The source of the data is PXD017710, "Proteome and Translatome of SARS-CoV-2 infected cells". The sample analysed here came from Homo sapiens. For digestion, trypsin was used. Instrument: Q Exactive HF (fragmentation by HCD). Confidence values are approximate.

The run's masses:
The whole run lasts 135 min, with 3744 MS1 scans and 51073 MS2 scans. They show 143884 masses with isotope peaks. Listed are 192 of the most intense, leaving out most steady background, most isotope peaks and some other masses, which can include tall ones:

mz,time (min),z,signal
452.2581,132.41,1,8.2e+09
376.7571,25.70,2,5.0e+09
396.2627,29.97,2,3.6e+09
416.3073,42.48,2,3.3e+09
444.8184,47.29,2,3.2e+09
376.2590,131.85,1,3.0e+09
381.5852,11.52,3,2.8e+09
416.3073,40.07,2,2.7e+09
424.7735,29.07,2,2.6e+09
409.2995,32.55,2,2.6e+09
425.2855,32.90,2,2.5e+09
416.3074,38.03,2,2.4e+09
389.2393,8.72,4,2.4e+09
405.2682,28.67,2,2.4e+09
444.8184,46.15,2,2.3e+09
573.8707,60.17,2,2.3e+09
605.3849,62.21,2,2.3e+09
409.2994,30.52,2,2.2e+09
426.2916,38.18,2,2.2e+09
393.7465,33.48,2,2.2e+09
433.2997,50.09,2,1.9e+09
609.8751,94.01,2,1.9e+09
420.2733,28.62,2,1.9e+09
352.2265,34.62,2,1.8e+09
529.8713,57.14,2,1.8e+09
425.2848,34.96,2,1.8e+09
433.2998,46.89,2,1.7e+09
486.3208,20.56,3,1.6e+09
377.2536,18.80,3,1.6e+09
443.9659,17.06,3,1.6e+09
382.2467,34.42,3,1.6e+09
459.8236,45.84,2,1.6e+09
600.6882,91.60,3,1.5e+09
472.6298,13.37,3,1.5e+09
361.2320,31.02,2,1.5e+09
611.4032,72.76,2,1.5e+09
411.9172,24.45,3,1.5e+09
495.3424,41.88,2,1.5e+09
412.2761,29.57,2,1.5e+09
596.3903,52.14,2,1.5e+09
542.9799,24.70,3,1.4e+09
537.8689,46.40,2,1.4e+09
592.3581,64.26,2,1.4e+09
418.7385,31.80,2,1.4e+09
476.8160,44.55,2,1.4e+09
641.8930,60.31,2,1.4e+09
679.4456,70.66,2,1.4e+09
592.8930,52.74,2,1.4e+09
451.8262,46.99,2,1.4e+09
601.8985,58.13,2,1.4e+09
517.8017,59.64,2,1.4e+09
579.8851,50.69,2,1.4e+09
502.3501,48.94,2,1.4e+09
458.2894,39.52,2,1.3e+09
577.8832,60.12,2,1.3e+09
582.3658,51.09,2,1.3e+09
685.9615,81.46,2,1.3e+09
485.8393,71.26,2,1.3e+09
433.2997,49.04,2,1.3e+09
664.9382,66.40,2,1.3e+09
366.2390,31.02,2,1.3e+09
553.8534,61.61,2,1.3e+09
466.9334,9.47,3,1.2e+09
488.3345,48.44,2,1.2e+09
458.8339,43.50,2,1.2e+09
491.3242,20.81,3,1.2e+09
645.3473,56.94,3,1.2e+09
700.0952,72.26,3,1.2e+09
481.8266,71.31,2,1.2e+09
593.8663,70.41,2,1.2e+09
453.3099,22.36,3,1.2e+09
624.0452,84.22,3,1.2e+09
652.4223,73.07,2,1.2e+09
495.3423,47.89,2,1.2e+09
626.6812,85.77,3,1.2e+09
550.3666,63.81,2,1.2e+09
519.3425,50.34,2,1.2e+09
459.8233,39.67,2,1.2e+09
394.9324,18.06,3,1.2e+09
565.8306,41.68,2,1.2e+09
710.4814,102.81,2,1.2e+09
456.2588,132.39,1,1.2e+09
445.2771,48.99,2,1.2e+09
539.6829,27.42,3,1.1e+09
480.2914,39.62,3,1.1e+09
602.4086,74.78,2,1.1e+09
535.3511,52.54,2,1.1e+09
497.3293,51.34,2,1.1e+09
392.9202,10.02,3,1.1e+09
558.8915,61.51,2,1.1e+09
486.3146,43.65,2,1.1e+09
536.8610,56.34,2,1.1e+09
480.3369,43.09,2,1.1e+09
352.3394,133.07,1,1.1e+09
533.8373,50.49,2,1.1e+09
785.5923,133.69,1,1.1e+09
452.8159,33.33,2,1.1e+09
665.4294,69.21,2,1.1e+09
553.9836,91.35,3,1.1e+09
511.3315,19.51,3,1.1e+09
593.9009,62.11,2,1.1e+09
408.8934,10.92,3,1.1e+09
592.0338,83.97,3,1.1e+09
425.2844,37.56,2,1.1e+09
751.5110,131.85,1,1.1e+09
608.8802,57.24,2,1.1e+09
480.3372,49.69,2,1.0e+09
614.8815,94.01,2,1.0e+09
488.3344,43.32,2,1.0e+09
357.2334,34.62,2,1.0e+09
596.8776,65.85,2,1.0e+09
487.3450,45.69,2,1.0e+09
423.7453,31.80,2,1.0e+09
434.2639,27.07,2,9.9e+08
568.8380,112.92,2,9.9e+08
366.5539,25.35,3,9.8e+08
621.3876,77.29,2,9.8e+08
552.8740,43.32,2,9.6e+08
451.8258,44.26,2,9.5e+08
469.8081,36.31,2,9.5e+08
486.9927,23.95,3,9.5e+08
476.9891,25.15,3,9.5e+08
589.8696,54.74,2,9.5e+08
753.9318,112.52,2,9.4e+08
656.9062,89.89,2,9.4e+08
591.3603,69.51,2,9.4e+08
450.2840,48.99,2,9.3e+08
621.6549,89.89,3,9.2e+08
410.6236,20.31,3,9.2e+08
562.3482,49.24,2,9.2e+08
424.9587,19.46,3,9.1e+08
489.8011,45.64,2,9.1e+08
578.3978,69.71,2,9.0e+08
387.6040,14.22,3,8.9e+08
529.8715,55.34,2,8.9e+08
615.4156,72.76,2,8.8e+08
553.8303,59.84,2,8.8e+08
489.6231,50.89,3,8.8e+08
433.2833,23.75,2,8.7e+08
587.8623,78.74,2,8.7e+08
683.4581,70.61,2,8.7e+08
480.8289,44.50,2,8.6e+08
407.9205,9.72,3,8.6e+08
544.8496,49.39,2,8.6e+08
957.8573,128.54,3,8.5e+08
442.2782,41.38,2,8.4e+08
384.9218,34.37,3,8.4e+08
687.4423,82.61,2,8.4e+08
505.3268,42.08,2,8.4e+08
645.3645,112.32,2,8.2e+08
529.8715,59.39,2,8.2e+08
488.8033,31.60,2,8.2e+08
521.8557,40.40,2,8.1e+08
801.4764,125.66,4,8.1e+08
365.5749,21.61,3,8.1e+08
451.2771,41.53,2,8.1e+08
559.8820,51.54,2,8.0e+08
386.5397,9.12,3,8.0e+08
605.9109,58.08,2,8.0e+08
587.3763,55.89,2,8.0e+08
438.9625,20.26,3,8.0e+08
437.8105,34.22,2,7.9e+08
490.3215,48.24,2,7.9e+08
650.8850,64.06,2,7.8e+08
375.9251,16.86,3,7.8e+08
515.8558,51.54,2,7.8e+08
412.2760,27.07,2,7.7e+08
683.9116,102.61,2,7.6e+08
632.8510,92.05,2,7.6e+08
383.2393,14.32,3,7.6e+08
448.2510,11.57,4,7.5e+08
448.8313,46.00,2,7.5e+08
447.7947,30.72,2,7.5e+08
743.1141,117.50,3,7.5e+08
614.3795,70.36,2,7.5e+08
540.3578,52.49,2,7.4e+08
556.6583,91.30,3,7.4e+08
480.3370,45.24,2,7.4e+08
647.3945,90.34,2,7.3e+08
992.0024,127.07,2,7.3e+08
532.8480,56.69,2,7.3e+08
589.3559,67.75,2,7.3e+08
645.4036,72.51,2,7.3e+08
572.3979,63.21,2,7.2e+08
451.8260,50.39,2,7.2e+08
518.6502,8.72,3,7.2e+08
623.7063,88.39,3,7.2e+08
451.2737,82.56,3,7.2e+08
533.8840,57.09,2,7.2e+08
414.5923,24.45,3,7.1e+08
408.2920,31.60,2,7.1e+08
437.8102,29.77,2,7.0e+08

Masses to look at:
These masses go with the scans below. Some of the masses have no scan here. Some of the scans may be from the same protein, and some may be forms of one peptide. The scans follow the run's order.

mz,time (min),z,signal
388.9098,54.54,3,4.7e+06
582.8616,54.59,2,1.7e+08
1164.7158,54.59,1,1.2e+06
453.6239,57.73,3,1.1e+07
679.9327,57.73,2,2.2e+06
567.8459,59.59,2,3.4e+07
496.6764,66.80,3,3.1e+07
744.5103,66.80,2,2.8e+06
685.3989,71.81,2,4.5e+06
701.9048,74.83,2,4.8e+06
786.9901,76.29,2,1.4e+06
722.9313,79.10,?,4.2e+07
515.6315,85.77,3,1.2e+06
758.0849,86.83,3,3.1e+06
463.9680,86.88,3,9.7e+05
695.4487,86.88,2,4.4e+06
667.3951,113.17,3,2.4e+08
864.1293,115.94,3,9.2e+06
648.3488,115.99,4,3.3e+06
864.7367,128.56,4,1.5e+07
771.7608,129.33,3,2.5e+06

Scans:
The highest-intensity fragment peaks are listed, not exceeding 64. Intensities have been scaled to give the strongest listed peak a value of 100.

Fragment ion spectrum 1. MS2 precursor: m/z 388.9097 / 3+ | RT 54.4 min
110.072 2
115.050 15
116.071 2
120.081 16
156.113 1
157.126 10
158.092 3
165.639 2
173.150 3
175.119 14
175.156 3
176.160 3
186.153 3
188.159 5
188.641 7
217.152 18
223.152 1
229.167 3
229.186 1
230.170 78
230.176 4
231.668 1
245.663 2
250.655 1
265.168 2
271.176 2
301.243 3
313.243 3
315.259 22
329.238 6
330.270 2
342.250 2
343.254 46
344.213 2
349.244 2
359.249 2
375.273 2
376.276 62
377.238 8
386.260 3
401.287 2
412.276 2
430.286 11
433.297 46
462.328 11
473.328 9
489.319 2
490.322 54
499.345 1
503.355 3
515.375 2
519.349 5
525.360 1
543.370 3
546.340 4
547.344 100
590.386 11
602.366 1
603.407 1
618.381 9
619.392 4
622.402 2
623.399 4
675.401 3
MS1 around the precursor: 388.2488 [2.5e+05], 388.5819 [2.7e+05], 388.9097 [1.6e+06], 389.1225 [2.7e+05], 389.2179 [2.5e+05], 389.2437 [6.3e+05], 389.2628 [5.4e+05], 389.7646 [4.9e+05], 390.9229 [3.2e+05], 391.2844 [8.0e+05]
Labelled peaks: internal GG 115.050 | immonium F 120.081 | y1^2 188.641 | y2^2 217.152 | intact tag 230.170 | y3^2 245.663 | a1 315.259 | b1 343.254 | y1-NH3 359.249 | y1 376.276 | y2 433.297 | a2 462.328 | b2 490.322 | a3 519.349 | b3 547.344 | a4 590.386 | b4 618.381 | b5 675.401
Peptide: (tmt)-LFGAGGGK(tmt)
How sure: 0.99
Alternatives: none
Protein: Charged multivesicular body protein 4b (CHMP4B, Q9H444)

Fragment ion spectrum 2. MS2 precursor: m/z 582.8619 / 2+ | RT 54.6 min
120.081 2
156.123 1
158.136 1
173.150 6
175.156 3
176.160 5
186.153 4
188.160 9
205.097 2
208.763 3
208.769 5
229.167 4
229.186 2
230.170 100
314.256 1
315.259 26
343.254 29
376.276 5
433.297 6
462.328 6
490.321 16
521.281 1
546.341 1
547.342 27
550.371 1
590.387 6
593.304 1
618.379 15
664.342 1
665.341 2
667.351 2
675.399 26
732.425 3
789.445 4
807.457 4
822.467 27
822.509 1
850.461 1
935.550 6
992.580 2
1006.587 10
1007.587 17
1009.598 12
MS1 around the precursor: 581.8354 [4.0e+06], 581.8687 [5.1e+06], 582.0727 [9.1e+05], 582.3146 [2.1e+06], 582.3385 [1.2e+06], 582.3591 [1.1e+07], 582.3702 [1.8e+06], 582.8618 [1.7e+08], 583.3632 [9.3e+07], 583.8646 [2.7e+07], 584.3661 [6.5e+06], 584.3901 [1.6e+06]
The same neutral mass as scan 1, at another charge and at about the same time. Shared peaks include that scan's b1, b2, b3, b4, b5, y1 and y2.
Labelled peaks: immonium F 120.081 | internal FG 205.097 | intact tag 230.170 | a1 315.259 | b1 343.254 | y1 376.276 | y2 433.297 | a2 462.328 | b2 490.321 | b3 547.342 | a4 590.387 | b4 618.379 | b5 675.399 | b6 732.425 | b7 789.445 | y7 822.467
Peptide: (tmt)-LFGAGGGK(tmt)
How sure: 0.99
Alternatives: none
Protein: Charged multivesicular body protein 4b (CHMP4B, Q9H444)

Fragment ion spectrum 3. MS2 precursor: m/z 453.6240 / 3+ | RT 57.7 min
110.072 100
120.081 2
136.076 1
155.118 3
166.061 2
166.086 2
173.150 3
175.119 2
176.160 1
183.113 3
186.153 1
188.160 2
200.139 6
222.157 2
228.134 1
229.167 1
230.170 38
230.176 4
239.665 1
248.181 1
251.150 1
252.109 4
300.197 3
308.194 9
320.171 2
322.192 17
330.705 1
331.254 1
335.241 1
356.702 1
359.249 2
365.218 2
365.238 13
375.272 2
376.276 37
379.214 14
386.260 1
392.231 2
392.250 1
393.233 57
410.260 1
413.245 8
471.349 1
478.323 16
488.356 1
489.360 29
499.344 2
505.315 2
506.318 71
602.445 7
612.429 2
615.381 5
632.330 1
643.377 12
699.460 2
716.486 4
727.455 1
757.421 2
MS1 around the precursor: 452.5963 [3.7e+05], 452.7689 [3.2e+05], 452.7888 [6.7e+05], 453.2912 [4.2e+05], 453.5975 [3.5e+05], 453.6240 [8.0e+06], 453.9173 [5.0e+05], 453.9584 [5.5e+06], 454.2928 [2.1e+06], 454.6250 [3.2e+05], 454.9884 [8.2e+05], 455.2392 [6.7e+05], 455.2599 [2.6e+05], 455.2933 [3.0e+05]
Labelled peaks: immonium H 110.072 | immonium Y 136.076 | internal NL-CO 200.139 | internal NL 228.134 | intact tag 230.170 | internal IH 251.150 | internal HN 252.109 | b3^2 322.192 | y1-NH3 359.249 | a1 365.238 | y1 376.276 | b4^2 379.214 | b1 393.233 | y2-H2O 471.349 | a2 478.323 | y2 489.360 | b2 506.318 | y3 602.445 | a3 615.381 | b3 643.377 | y4-NH3 699.460 | y4 716.486 | b4 757.421
Peptide: (tmt)-YIHNLLK(tmt)
How sure: 0.99
Alternatives: none
Protein: Nuclear speckle splicing regulatory protein 1 (NSRP1, Q9H0G5)

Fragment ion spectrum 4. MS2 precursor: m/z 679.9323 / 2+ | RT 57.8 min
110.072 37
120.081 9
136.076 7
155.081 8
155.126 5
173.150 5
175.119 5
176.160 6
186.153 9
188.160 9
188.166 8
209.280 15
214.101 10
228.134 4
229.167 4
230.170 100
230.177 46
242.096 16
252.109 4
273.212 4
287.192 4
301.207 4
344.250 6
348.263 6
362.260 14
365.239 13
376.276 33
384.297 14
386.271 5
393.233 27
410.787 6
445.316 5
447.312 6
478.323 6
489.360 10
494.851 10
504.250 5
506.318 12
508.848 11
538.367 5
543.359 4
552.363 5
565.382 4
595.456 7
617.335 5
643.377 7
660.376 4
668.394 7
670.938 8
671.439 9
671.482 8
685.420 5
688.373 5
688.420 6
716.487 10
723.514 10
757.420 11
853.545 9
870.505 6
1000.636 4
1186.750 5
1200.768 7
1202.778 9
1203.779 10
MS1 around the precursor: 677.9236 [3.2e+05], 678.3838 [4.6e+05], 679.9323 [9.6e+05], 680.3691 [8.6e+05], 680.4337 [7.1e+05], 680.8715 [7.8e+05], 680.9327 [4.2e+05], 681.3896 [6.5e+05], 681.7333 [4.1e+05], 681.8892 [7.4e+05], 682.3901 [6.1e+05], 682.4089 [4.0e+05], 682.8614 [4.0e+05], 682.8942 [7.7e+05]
Same neutral mass as scan 3, in a different charge state and at about the same time. The peaks in common include scan 3's b1, b2, b3, b4, y1, y2 and y4.
Labelled peaks: immonium H 110.072 | immonium Y 136.076 | intact tag 230.170 | a1 365.239 | y1 376.276 | b1 393.233 | a2 478.323 | y2 489.360 | b2 506.318 | b3 643.377 | y4 716.487 | b4 757.420 | y5 853.545 | b5 870.505
Peptide: (tmt)-YIHNLLK(tmt)
How sure: 0.99
Alternatives: none
Protein: Nuclear speckle splicing regulatory protein 1 (NSRP1, Q9H0G5)

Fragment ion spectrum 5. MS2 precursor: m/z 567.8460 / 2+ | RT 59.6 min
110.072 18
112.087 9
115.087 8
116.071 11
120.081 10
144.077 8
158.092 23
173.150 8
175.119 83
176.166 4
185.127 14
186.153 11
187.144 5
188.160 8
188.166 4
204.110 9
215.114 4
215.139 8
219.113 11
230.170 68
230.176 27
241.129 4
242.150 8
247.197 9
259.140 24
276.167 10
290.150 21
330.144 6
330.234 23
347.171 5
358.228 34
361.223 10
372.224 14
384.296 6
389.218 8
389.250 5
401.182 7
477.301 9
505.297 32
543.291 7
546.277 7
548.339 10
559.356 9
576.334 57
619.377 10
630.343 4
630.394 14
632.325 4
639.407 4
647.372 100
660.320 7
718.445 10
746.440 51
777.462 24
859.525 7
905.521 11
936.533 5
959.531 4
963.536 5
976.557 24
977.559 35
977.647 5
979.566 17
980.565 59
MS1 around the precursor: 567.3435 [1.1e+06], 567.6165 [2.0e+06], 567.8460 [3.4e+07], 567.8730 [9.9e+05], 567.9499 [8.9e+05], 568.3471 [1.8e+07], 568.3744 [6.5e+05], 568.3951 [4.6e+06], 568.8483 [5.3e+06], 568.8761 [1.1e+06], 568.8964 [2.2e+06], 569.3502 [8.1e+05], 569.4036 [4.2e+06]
Labelled peaks: immonium R-NH3 112.087 | immonium F 120.081 | y1-NH3 158.092 | y1 175.119 | internal LT-CO 187.144 | internal LT 215.139 | internal FA 219.113 | intact tag 230.170 | internal AAV 242.150 | y2-NH3 259.140 | y2 276.167 | internal FAA 290.150 | a1 330.234 | b1 358.228 | y3-NH3 372.224 | internal FAAV 389.218 | y3 389.250 | a2 477.301 | b2 505.297 | a3 548.339 | y5 559.356 | b3 576.334 | a4 619.377 | b4-NH3 630.343 | y6 630.394 | b4 647.372 | a5 718.445 | b5 746.440 | y7 777.462 | b6 859.525
Peptide: (tmt)-QFAAVLTR
How sure: 0.99
Alternatives: none
Protein: Importin-4 (IPO4, Q8TEX9)

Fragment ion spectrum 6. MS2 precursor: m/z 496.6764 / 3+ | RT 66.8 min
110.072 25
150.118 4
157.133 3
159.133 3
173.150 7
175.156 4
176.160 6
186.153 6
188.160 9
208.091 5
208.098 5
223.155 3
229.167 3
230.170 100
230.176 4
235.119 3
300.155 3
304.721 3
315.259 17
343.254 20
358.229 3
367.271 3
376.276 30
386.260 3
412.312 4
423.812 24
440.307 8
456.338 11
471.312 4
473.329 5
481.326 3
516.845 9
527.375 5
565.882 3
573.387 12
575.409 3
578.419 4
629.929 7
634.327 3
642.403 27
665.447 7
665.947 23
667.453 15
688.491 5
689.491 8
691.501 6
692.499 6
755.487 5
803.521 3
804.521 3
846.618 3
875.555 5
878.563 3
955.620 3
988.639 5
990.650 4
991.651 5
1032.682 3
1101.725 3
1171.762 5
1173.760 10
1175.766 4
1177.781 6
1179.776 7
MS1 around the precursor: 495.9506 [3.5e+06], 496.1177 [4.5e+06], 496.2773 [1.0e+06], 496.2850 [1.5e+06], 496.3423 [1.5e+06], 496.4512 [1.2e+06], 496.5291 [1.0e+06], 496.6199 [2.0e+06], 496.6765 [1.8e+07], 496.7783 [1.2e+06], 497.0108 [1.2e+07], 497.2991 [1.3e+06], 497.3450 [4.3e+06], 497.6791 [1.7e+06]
Labelled peaks: intact tag 230.170 | internal IAD 300.155 | a1 315.259 | b1 343.254 | y2^2 367.271 | y1 376.276 | y3^2 423.812 | b2 456.338 | y4^2 481.326 | y5^2 516.845 | b3 527.375 | y6^2 573.387 | b4 642.403 | b5 755.487 | y3 846.618 | y5 1032.682
Peptide: (tmt)-IIADIK(tmt)K(tmt)
How sure: 0.85
Alternatives: (tmt)-LLADLK(tmt)K(tmt), 0.15
Protein: Charged multivesicular body protein 2a (CHMP2A, O43633) (or a close relative)

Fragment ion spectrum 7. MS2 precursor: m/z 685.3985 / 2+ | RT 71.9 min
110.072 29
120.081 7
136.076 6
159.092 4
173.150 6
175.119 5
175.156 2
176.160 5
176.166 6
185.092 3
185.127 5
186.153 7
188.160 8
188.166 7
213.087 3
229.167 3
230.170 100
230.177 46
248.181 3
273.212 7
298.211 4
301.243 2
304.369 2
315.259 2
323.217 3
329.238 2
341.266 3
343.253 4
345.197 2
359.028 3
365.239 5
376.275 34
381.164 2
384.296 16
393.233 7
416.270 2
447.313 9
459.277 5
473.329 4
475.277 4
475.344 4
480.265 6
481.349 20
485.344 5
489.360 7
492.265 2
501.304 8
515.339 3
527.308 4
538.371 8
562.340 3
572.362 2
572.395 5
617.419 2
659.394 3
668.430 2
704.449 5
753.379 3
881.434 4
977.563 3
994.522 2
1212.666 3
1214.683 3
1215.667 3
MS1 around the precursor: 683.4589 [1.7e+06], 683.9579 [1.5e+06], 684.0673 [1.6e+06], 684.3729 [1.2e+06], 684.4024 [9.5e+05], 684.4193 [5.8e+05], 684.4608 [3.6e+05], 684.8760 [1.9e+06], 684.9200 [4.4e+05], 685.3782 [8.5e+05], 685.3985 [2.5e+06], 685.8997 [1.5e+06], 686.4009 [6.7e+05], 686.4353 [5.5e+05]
Labelled peaks: immonium Y 136.076 | immonium W 159.092 | intact tag 230.170 | a1 365.239 | y1 376.275 | b1 393.233 | b2 480.265 | y2 489.360 | y3 617.419 | y4 704.449 | b4 753.379 | b5 881.434 | y6 977.563 | b6 994.522
Peptide: (tmt)-YSWSQLK(tmt)
How sure: 0.99
Alternatives: none
Protein: Dipeptidyl peptidase 8 (DPP8, Q6V1X1)

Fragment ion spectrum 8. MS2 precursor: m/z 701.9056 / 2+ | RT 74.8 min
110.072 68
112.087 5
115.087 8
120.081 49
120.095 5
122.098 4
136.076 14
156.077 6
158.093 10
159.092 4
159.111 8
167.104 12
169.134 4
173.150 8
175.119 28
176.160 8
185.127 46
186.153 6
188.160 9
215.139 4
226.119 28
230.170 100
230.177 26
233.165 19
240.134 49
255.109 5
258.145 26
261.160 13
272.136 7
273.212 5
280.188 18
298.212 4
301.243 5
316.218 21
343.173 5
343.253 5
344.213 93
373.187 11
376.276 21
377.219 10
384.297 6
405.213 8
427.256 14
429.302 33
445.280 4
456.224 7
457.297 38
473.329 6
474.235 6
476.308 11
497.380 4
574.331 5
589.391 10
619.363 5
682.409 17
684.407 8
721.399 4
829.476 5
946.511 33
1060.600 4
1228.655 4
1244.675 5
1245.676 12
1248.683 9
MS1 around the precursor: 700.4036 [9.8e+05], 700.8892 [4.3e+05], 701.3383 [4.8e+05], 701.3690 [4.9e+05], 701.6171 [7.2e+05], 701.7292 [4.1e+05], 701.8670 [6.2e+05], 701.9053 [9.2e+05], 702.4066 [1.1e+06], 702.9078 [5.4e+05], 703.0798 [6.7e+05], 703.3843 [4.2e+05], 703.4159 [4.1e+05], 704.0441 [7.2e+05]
Labelled peaks: immonium R-NH3 112.087 | immonium F 120.081 | y1-NH3 158.093 | y1 175.119 | intact tag 230.170 | y2-NH3 272.136 | a1 316.218 | y3-NH3 343.173 | b1 344.213 | internal PQF 373.187 | a2 429.302 | b2 457.297 | internal PQFT 474.235 | y5 574.331 | b4 682.409 | y6 721.399 | b5 829.476 | y8 946.511
Peptide: (tmt)-NIPQFTLANR
How sure: 0.99
Alternatives: none
Protein: AFG1-like ATPase (AFG1L, Q8WV93)

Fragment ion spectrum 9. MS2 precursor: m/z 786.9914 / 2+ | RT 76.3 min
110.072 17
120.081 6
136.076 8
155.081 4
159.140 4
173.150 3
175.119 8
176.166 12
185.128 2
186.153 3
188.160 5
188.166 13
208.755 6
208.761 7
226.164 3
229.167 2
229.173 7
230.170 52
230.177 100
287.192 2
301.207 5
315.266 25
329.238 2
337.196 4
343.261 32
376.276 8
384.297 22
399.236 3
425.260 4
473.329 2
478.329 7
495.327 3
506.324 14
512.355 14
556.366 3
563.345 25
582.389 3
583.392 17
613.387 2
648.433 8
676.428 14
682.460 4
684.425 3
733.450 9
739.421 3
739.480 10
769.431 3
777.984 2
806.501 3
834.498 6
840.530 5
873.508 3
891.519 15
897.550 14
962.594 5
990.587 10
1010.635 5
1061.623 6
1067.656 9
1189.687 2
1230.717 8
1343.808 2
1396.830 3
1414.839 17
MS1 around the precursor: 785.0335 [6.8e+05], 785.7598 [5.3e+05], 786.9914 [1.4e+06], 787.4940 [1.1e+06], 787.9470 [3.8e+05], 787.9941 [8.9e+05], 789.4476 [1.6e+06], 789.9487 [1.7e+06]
Labelled peaks: -
Peptide: unassigned

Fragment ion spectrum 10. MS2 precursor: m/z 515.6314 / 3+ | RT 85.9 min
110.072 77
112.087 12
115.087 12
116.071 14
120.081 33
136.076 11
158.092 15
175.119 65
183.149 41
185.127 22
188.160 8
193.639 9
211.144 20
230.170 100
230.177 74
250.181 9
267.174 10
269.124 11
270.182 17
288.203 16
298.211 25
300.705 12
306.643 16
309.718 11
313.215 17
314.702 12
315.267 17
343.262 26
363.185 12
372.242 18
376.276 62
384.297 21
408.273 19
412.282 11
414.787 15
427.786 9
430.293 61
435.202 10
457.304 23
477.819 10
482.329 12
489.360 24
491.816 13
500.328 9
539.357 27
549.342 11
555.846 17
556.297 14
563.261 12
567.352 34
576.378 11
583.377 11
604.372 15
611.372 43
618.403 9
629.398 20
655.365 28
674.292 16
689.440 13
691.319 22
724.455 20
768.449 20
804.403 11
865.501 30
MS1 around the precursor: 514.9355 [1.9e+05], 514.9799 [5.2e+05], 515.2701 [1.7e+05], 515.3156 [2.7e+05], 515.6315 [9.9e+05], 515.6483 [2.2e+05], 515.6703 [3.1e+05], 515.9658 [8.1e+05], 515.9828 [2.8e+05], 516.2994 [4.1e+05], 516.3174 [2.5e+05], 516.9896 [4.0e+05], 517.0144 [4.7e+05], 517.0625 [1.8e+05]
Labelled peaks: immonium R-NH3 112.087 | y1-NH3 158.092 | y1 175.119 | intact tag 230.170 | b2^2 250.181 | b3^2 314.702 | b5^2 427.786 | y3 435.202 | b2-NH3 482.329 | b6^2 491.816 | b7^2 555.846 | y4 563.261 | b3-NH3 611.372 | y5-NH3 674.292 | y5 691.319 | b4-NH3 724.455 | y6 804.403
Peptide: (tmt)-IRELLQQMER
How sure: 0.99
Alternatives: none
Protein: Glutathione S-transferase LANCL1 (LANCL1, O43813)

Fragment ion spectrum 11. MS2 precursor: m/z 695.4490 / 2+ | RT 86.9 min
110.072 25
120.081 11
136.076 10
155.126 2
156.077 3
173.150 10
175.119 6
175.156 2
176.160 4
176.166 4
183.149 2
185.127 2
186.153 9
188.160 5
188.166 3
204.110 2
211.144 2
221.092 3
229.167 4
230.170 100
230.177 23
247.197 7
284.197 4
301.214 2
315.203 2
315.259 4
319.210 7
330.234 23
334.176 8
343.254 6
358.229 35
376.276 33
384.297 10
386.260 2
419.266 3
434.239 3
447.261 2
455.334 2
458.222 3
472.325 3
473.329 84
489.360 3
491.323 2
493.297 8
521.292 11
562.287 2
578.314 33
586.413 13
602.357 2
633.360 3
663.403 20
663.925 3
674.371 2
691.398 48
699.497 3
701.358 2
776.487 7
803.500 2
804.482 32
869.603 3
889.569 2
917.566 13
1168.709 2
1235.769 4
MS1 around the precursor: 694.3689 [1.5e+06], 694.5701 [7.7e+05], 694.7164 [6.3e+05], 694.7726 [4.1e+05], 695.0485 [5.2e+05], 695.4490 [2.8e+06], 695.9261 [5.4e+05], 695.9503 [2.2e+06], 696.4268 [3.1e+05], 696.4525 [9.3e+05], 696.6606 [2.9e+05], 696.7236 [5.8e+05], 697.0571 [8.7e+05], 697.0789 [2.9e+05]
Labelled peaks: immonium Y 136.076 | internal LP-CO 183.149 | internal LP 211.144 | internal YG 221.092 | intact tag 230.170 | internal GLI 284.197 | a1 330.234 | internal YGL 334.176 | b1 358.229 | y1 376.276 | internal YGLI 447.261 | y2 473.329 | a2 493.297 | b2 521.292 | b3 578.314 | y3 586.413 | a4 663.403 | b4-NH3 674.371 | b4 691.398 | y4 699.497 | a5 776.487 | b5 804.482 | y6 869.603 | a6 889.569 | b6 917.566
Peptide: (tmt)-QYGLILPK(tmt)
How sure: 0.99
Alternatives: none
Protein: Nuclear speckle splicing regulatory protein 1 (NSRP1, Q9H0G5)

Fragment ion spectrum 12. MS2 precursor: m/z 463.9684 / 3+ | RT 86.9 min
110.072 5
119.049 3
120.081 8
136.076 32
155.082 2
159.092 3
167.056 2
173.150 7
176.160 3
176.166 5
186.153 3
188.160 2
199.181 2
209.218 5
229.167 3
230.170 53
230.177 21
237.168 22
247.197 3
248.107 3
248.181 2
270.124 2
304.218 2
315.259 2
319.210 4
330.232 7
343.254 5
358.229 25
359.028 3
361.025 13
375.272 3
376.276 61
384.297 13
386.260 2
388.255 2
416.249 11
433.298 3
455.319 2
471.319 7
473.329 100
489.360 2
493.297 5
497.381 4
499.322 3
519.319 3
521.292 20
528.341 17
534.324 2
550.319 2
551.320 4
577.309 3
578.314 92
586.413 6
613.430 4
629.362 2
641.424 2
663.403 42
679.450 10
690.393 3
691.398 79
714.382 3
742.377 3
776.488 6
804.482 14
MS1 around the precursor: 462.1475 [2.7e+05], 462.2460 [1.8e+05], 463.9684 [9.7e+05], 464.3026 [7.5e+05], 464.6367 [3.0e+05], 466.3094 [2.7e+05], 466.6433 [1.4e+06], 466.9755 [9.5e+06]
The same neutral mass as scan 11, at another charge and at about the same time. The peaks in common include scan 11's b1, b2, b3, b4, b5, y1, y2 and y3.
Labelled peaks: immonium Y 136.076 | intact tag 230.170 | y2^2 237.168 | a1 330.232 | b1 358.229 | y1 376.276 | y2-H2O 455.319 | y2 473.329 | a2 493.297 | b2 521.292 | a3 550.319 | b3 578.314 | y3 586.413 | a4 663.403 | b4 691.398 | a5 776.488 | b5 804.482
Peptide: (tmt)-QYGLILPK(tmt)
How sure: 0.99
Alternatives: none
Protein: Nuclear speckle splicing regulatory protein 1 (NSRP1, Q9H0G5)

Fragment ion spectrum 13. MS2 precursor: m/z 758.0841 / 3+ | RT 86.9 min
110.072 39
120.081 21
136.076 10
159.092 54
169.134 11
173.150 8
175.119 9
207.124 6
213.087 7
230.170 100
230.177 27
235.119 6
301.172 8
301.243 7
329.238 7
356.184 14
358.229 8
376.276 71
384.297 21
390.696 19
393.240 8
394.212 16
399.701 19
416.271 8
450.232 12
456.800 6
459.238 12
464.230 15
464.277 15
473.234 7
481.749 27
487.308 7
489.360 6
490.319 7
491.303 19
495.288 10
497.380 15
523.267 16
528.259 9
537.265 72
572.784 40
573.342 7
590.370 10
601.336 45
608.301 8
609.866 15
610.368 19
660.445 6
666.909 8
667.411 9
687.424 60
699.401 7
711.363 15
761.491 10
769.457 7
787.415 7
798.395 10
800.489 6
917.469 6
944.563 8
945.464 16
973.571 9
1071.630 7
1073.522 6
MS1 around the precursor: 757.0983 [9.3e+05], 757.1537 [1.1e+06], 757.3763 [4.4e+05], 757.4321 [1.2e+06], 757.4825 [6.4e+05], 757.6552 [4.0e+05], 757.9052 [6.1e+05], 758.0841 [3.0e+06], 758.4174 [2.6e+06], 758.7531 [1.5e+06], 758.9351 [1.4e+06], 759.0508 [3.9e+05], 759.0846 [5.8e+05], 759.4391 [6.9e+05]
Labelled peaks: immonium H 110.072 | immonium F 120.081 | intact tag 230.170 | b4^2 356.184 | b1 358.229 | y1 376.276 | b5-H2O^2 390.696 | b5^2 399.701 | b6-H2O^2 464.230 | b6^2 473.234 | y2 491.303 | b2 495.288 | b7-H2O^2 528.259 | b7^2 537.265 | b8^2 572.784 | y3-NH3 573.342 | y3 590.370 | b9^2 608.301 | y4 687.424 | b4 711.363 | b5 798.395 | a6 917.469 | y7 944.563 | b6 945.464 | b7 1073.522
Peptide: (tmt)-QHTDSFQAALGSLPVDK(tmt)
How sure: 0.99
Alternatives: none
Protein: Importin-4 (IPO4, Q8TEX9)

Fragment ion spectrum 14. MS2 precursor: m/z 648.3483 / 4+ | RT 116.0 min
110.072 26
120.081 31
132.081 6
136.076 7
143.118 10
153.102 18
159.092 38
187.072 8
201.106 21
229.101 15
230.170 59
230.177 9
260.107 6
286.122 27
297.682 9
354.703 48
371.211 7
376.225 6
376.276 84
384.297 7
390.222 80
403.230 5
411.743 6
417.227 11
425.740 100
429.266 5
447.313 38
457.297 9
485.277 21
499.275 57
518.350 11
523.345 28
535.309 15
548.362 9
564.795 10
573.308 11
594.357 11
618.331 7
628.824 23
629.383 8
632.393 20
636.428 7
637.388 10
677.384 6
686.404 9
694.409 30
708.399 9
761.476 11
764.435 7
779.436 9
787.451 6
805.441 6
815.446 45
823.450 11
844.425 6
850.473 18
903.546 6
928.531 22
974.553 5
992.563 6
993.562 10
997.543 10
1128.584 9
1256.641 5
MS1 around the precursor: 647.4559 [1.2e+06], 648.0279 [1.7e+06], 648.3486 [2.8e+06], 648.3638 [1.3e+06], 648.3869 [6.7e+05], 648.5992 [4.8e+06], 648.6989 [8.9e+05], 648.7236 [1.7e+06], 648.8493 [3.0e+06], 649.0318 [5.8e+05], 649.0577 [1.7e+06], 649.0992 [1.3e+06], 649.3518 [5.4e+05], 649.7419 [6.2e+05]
Labelled peaks: immonium H 110.072 | immonium F 120.081 | internal EG 187.072 | internal PM-CO 201.106 | internal PM 229.101 | intact tag 230.170 | internal MQ 260.107 | internal PMG 286.122 | b3^2 297.682 | b4^2 354.703 | y1 376.276 | b5^2 390.222 | b6-NH3^2 417.227 | b6^2 425.740 | b2 457.297 | b7^2 499.275 | y2 523.345 | b8^2 564.795 | b3 594.357 | b9^2 628.824 | y3 637.388 | y4-NH3 677.384 | y4 694.409 | b4 708.399 | b5 779.436 | y5-H2O 805.441 | y5 823.450 | b6 850.473 | y7 993.562 | b7 997.543 | b8 1128.584 | b9 1256.641
Peptide: (tmt)-LNHNAAFMQIPMGLEGNFK(tmt)
How sure: 0.99
Alternatives: none
Protein: Elongation factor G, mitochondrial (GFM1, Q96RP9)

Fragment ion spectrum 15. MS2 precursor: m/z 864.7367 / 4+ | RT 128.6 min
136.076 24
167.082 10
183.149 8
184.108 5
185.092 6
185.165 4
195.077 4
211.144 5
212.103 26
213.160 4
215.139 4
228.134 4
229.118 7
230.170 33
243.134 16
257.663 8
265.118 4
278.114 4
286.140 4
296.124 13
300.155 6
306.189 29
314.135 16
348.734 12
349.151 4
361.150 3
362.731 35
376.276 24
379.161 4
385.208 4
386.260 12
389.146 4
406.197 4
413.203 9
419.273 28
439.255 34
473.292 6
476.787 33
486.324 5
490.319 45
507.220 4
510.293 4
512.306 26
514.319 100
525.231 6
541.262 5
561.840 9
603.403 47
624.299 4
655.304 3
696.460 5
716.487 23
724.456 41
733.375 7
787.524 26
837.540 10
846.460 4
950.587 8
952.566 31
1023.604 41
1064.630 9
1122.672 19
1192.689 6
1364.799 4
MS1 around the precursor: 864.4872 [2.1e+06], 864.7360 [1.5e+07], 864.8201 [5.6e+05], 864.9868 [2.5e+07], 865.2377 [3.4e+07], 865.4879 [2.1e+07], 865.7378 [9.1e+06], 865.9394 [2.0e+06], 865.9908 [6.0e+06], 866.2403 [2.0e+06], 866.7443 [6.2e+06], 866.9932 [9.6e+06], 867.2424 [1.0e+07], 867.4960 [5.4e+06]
Labelled peaks: immonium Y 136.076 | internal PS-H2O 167.082 | internal PL-CO 183.149 | internal PN-CO 184.108 | internal PS 185.092 | internal VL-CO 185.165 | internal PL 211.144 | internal PN 212.103 | internal VL 213.160 | internal LE-CO 215.139 | internal VQ 228.134 | internal LD 229.118 | intact tag 230.170 | internal LE 243.134 | internal NY 278.114 | internal DAV 286.140 | internal PSE-H2O 296.124 | internal LDA 300.155 | internal PSE 314.135 | internal NYA 349.151 | y1 376.276 | b2 386.260 | internal LEY 406.197 | internal PSEV 413.203 | internal PLLD 439.255 | y2-NH3 473.292 | a3 486.324 | y2 490.319 | internal PLLDA 510.293 | b3 514.319 | internal PNPSE 525.231 | internal PSEVQ 541.262 | y3 603.403 | internal PNPSEV 624.299 | internal PSEVQN 655.304 | a5 696.460 | y4 716.487 | b5 724.456 | y5 787.524 | b6 837.540 | y6 950.587 | b7 952.566 | b8 1023.604 | y7 1064.630 | b9 1122.672 | y8 1192.689 | b11 1364.799
Peptide: (tmt)-GVQPLLDAVLEYLPNPSEVQNYAILNK(tmt)
How sure: 0.99
Alternatives: none
Protein: Elongation factor G, mitochondrial (GFM1, Q96RP9)

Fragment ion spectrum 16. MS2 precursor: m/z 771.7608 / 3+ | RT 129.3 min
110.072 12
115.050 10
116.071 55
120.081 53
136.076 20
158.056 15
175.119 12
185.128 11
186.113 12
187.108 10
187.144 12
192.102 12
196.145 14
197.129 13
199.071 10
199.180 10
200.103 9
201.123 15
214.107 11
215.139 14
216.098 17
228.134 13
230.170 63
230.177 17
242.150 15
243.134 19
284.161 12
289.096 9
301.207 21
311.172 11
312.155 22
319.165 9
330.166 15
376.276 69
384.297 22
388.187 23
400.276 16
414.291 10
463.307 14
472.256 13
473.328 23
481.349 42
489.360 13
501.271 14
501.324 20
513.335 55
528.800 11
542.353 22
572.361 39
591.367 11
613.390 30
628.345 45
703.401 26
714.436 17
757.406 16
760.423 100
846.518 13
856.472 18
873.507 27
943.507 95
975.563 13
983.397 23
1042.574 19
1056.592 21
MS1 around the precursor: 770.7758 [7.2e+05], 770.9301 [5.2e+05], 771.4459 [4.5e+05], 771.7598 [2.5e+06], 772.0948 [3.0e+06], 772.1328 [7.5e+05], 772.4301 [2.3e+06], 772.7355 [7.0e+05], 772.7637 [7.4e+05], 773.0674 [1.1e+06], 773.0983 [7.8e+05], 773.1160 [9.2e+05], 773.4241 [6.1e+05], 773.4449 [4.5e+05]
Labelled peaks: y1 116.071 | immonium F 120.081 | y2 187.108 | internal TGG 216.098 | intact tag 230.170 | b1 301.207 | b2 414.291 | b3 542.353 | b4 613.390 | b5 714.436 | b8 943.507 | b9 1056.592
Peptide: (tmt)-ALQATGGDIQAALELIFAGGAP
How sure: 0.90
Alternatives: none
Protein: Ubiquitin-like protein 7 (UBL7, Q96S82)

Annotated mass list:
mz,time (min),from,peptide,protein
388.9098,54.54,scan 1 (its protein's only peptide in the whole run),(tmt)-LFGAGGGK(tmt),CHMP4B (rests on one peptide)
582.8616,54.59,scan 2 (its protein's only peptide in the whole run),(tmt)-LFGAGGGK(tmt),CHMP4B (rests on one peptide)
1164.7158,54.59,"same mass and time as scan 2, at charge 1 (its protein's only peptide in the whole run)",(tmt)-LFGAGGGK(tmt),CHMP4B (rests on one peptide)
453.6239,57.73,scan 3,(tmt)-YIHNLLK(tmt),NSRP1
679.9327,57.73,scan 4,(tmt)-YIHNLLK(tmt),NSRP1
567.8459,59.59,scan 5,(tmt)-QFAAVLTR,IPO4
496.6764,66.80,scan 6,(tmt)-IIADIK(tmt)K(tmt),CHMP2A (or a close relative)
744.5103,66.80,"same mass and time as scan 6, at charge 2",(tmt)-IIADIK(tmt)K(tmt),CHMP2A (or a close relative)
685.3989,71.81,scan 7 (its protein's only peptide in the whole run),(tmt)-YSWSQLK(tmt),DPP8 (rests on one peptide)
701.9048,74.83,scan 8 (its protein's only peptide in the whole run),(tmt)-NIPQFTLANR,AFG1L (rests on one peptide)
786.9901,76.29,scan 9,unknown,-
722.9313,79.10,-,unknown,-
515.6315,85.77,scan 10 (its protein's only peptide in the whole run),(tmt)-IRELLQQMER,LANCL1 (rests on one peptide)
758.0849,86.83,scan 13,(tmt)-QHTDSFQAALGSLPVDK(tmt),IPO4
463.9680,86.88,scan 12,(tmt)-QYGLILPK(tmt),NSRP1
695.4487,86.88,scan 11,(tmt)-QYGLILPK(tmt),NSRP1
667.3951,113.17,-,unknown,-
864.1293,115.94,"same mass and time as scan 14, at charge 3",(tmt)-LNHNAAFMQIPMGLEGNFK(tmt),GFM1
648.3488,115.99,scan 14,(tmt)-LNHNAAFMQIPMGLEGNFK(tmt),GFM1
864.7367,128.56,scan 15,(tmt)-GVQPLLDAVLEYLPNPSEVQNYAILNK(tmt),GFM1
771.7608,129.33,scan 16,(tmt)-ALQATGGDIQAALELIFAGGAP,UBL7

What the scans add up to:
- Scans 3, 4, 11 and 12: 2 peptides of Nuclear speckle splicing regulatory protein 1 (NSRP1, Q9H0G5). These scans cover residues 7-14 and 103-109 of its 558 residues.
- Scans 5 and 13: 2 peptides of Importin-4 (IPO4, Q8TEX9). These scans cover residues 55-62 and 1054-1070 of its 1081 residues.
- Scans 14 and 15: 2 peptides of Elongation factor G, mitochondrial (GFM1, Q96RP9). These scans cover residues 194-212 and 305-331 of its 751 residues.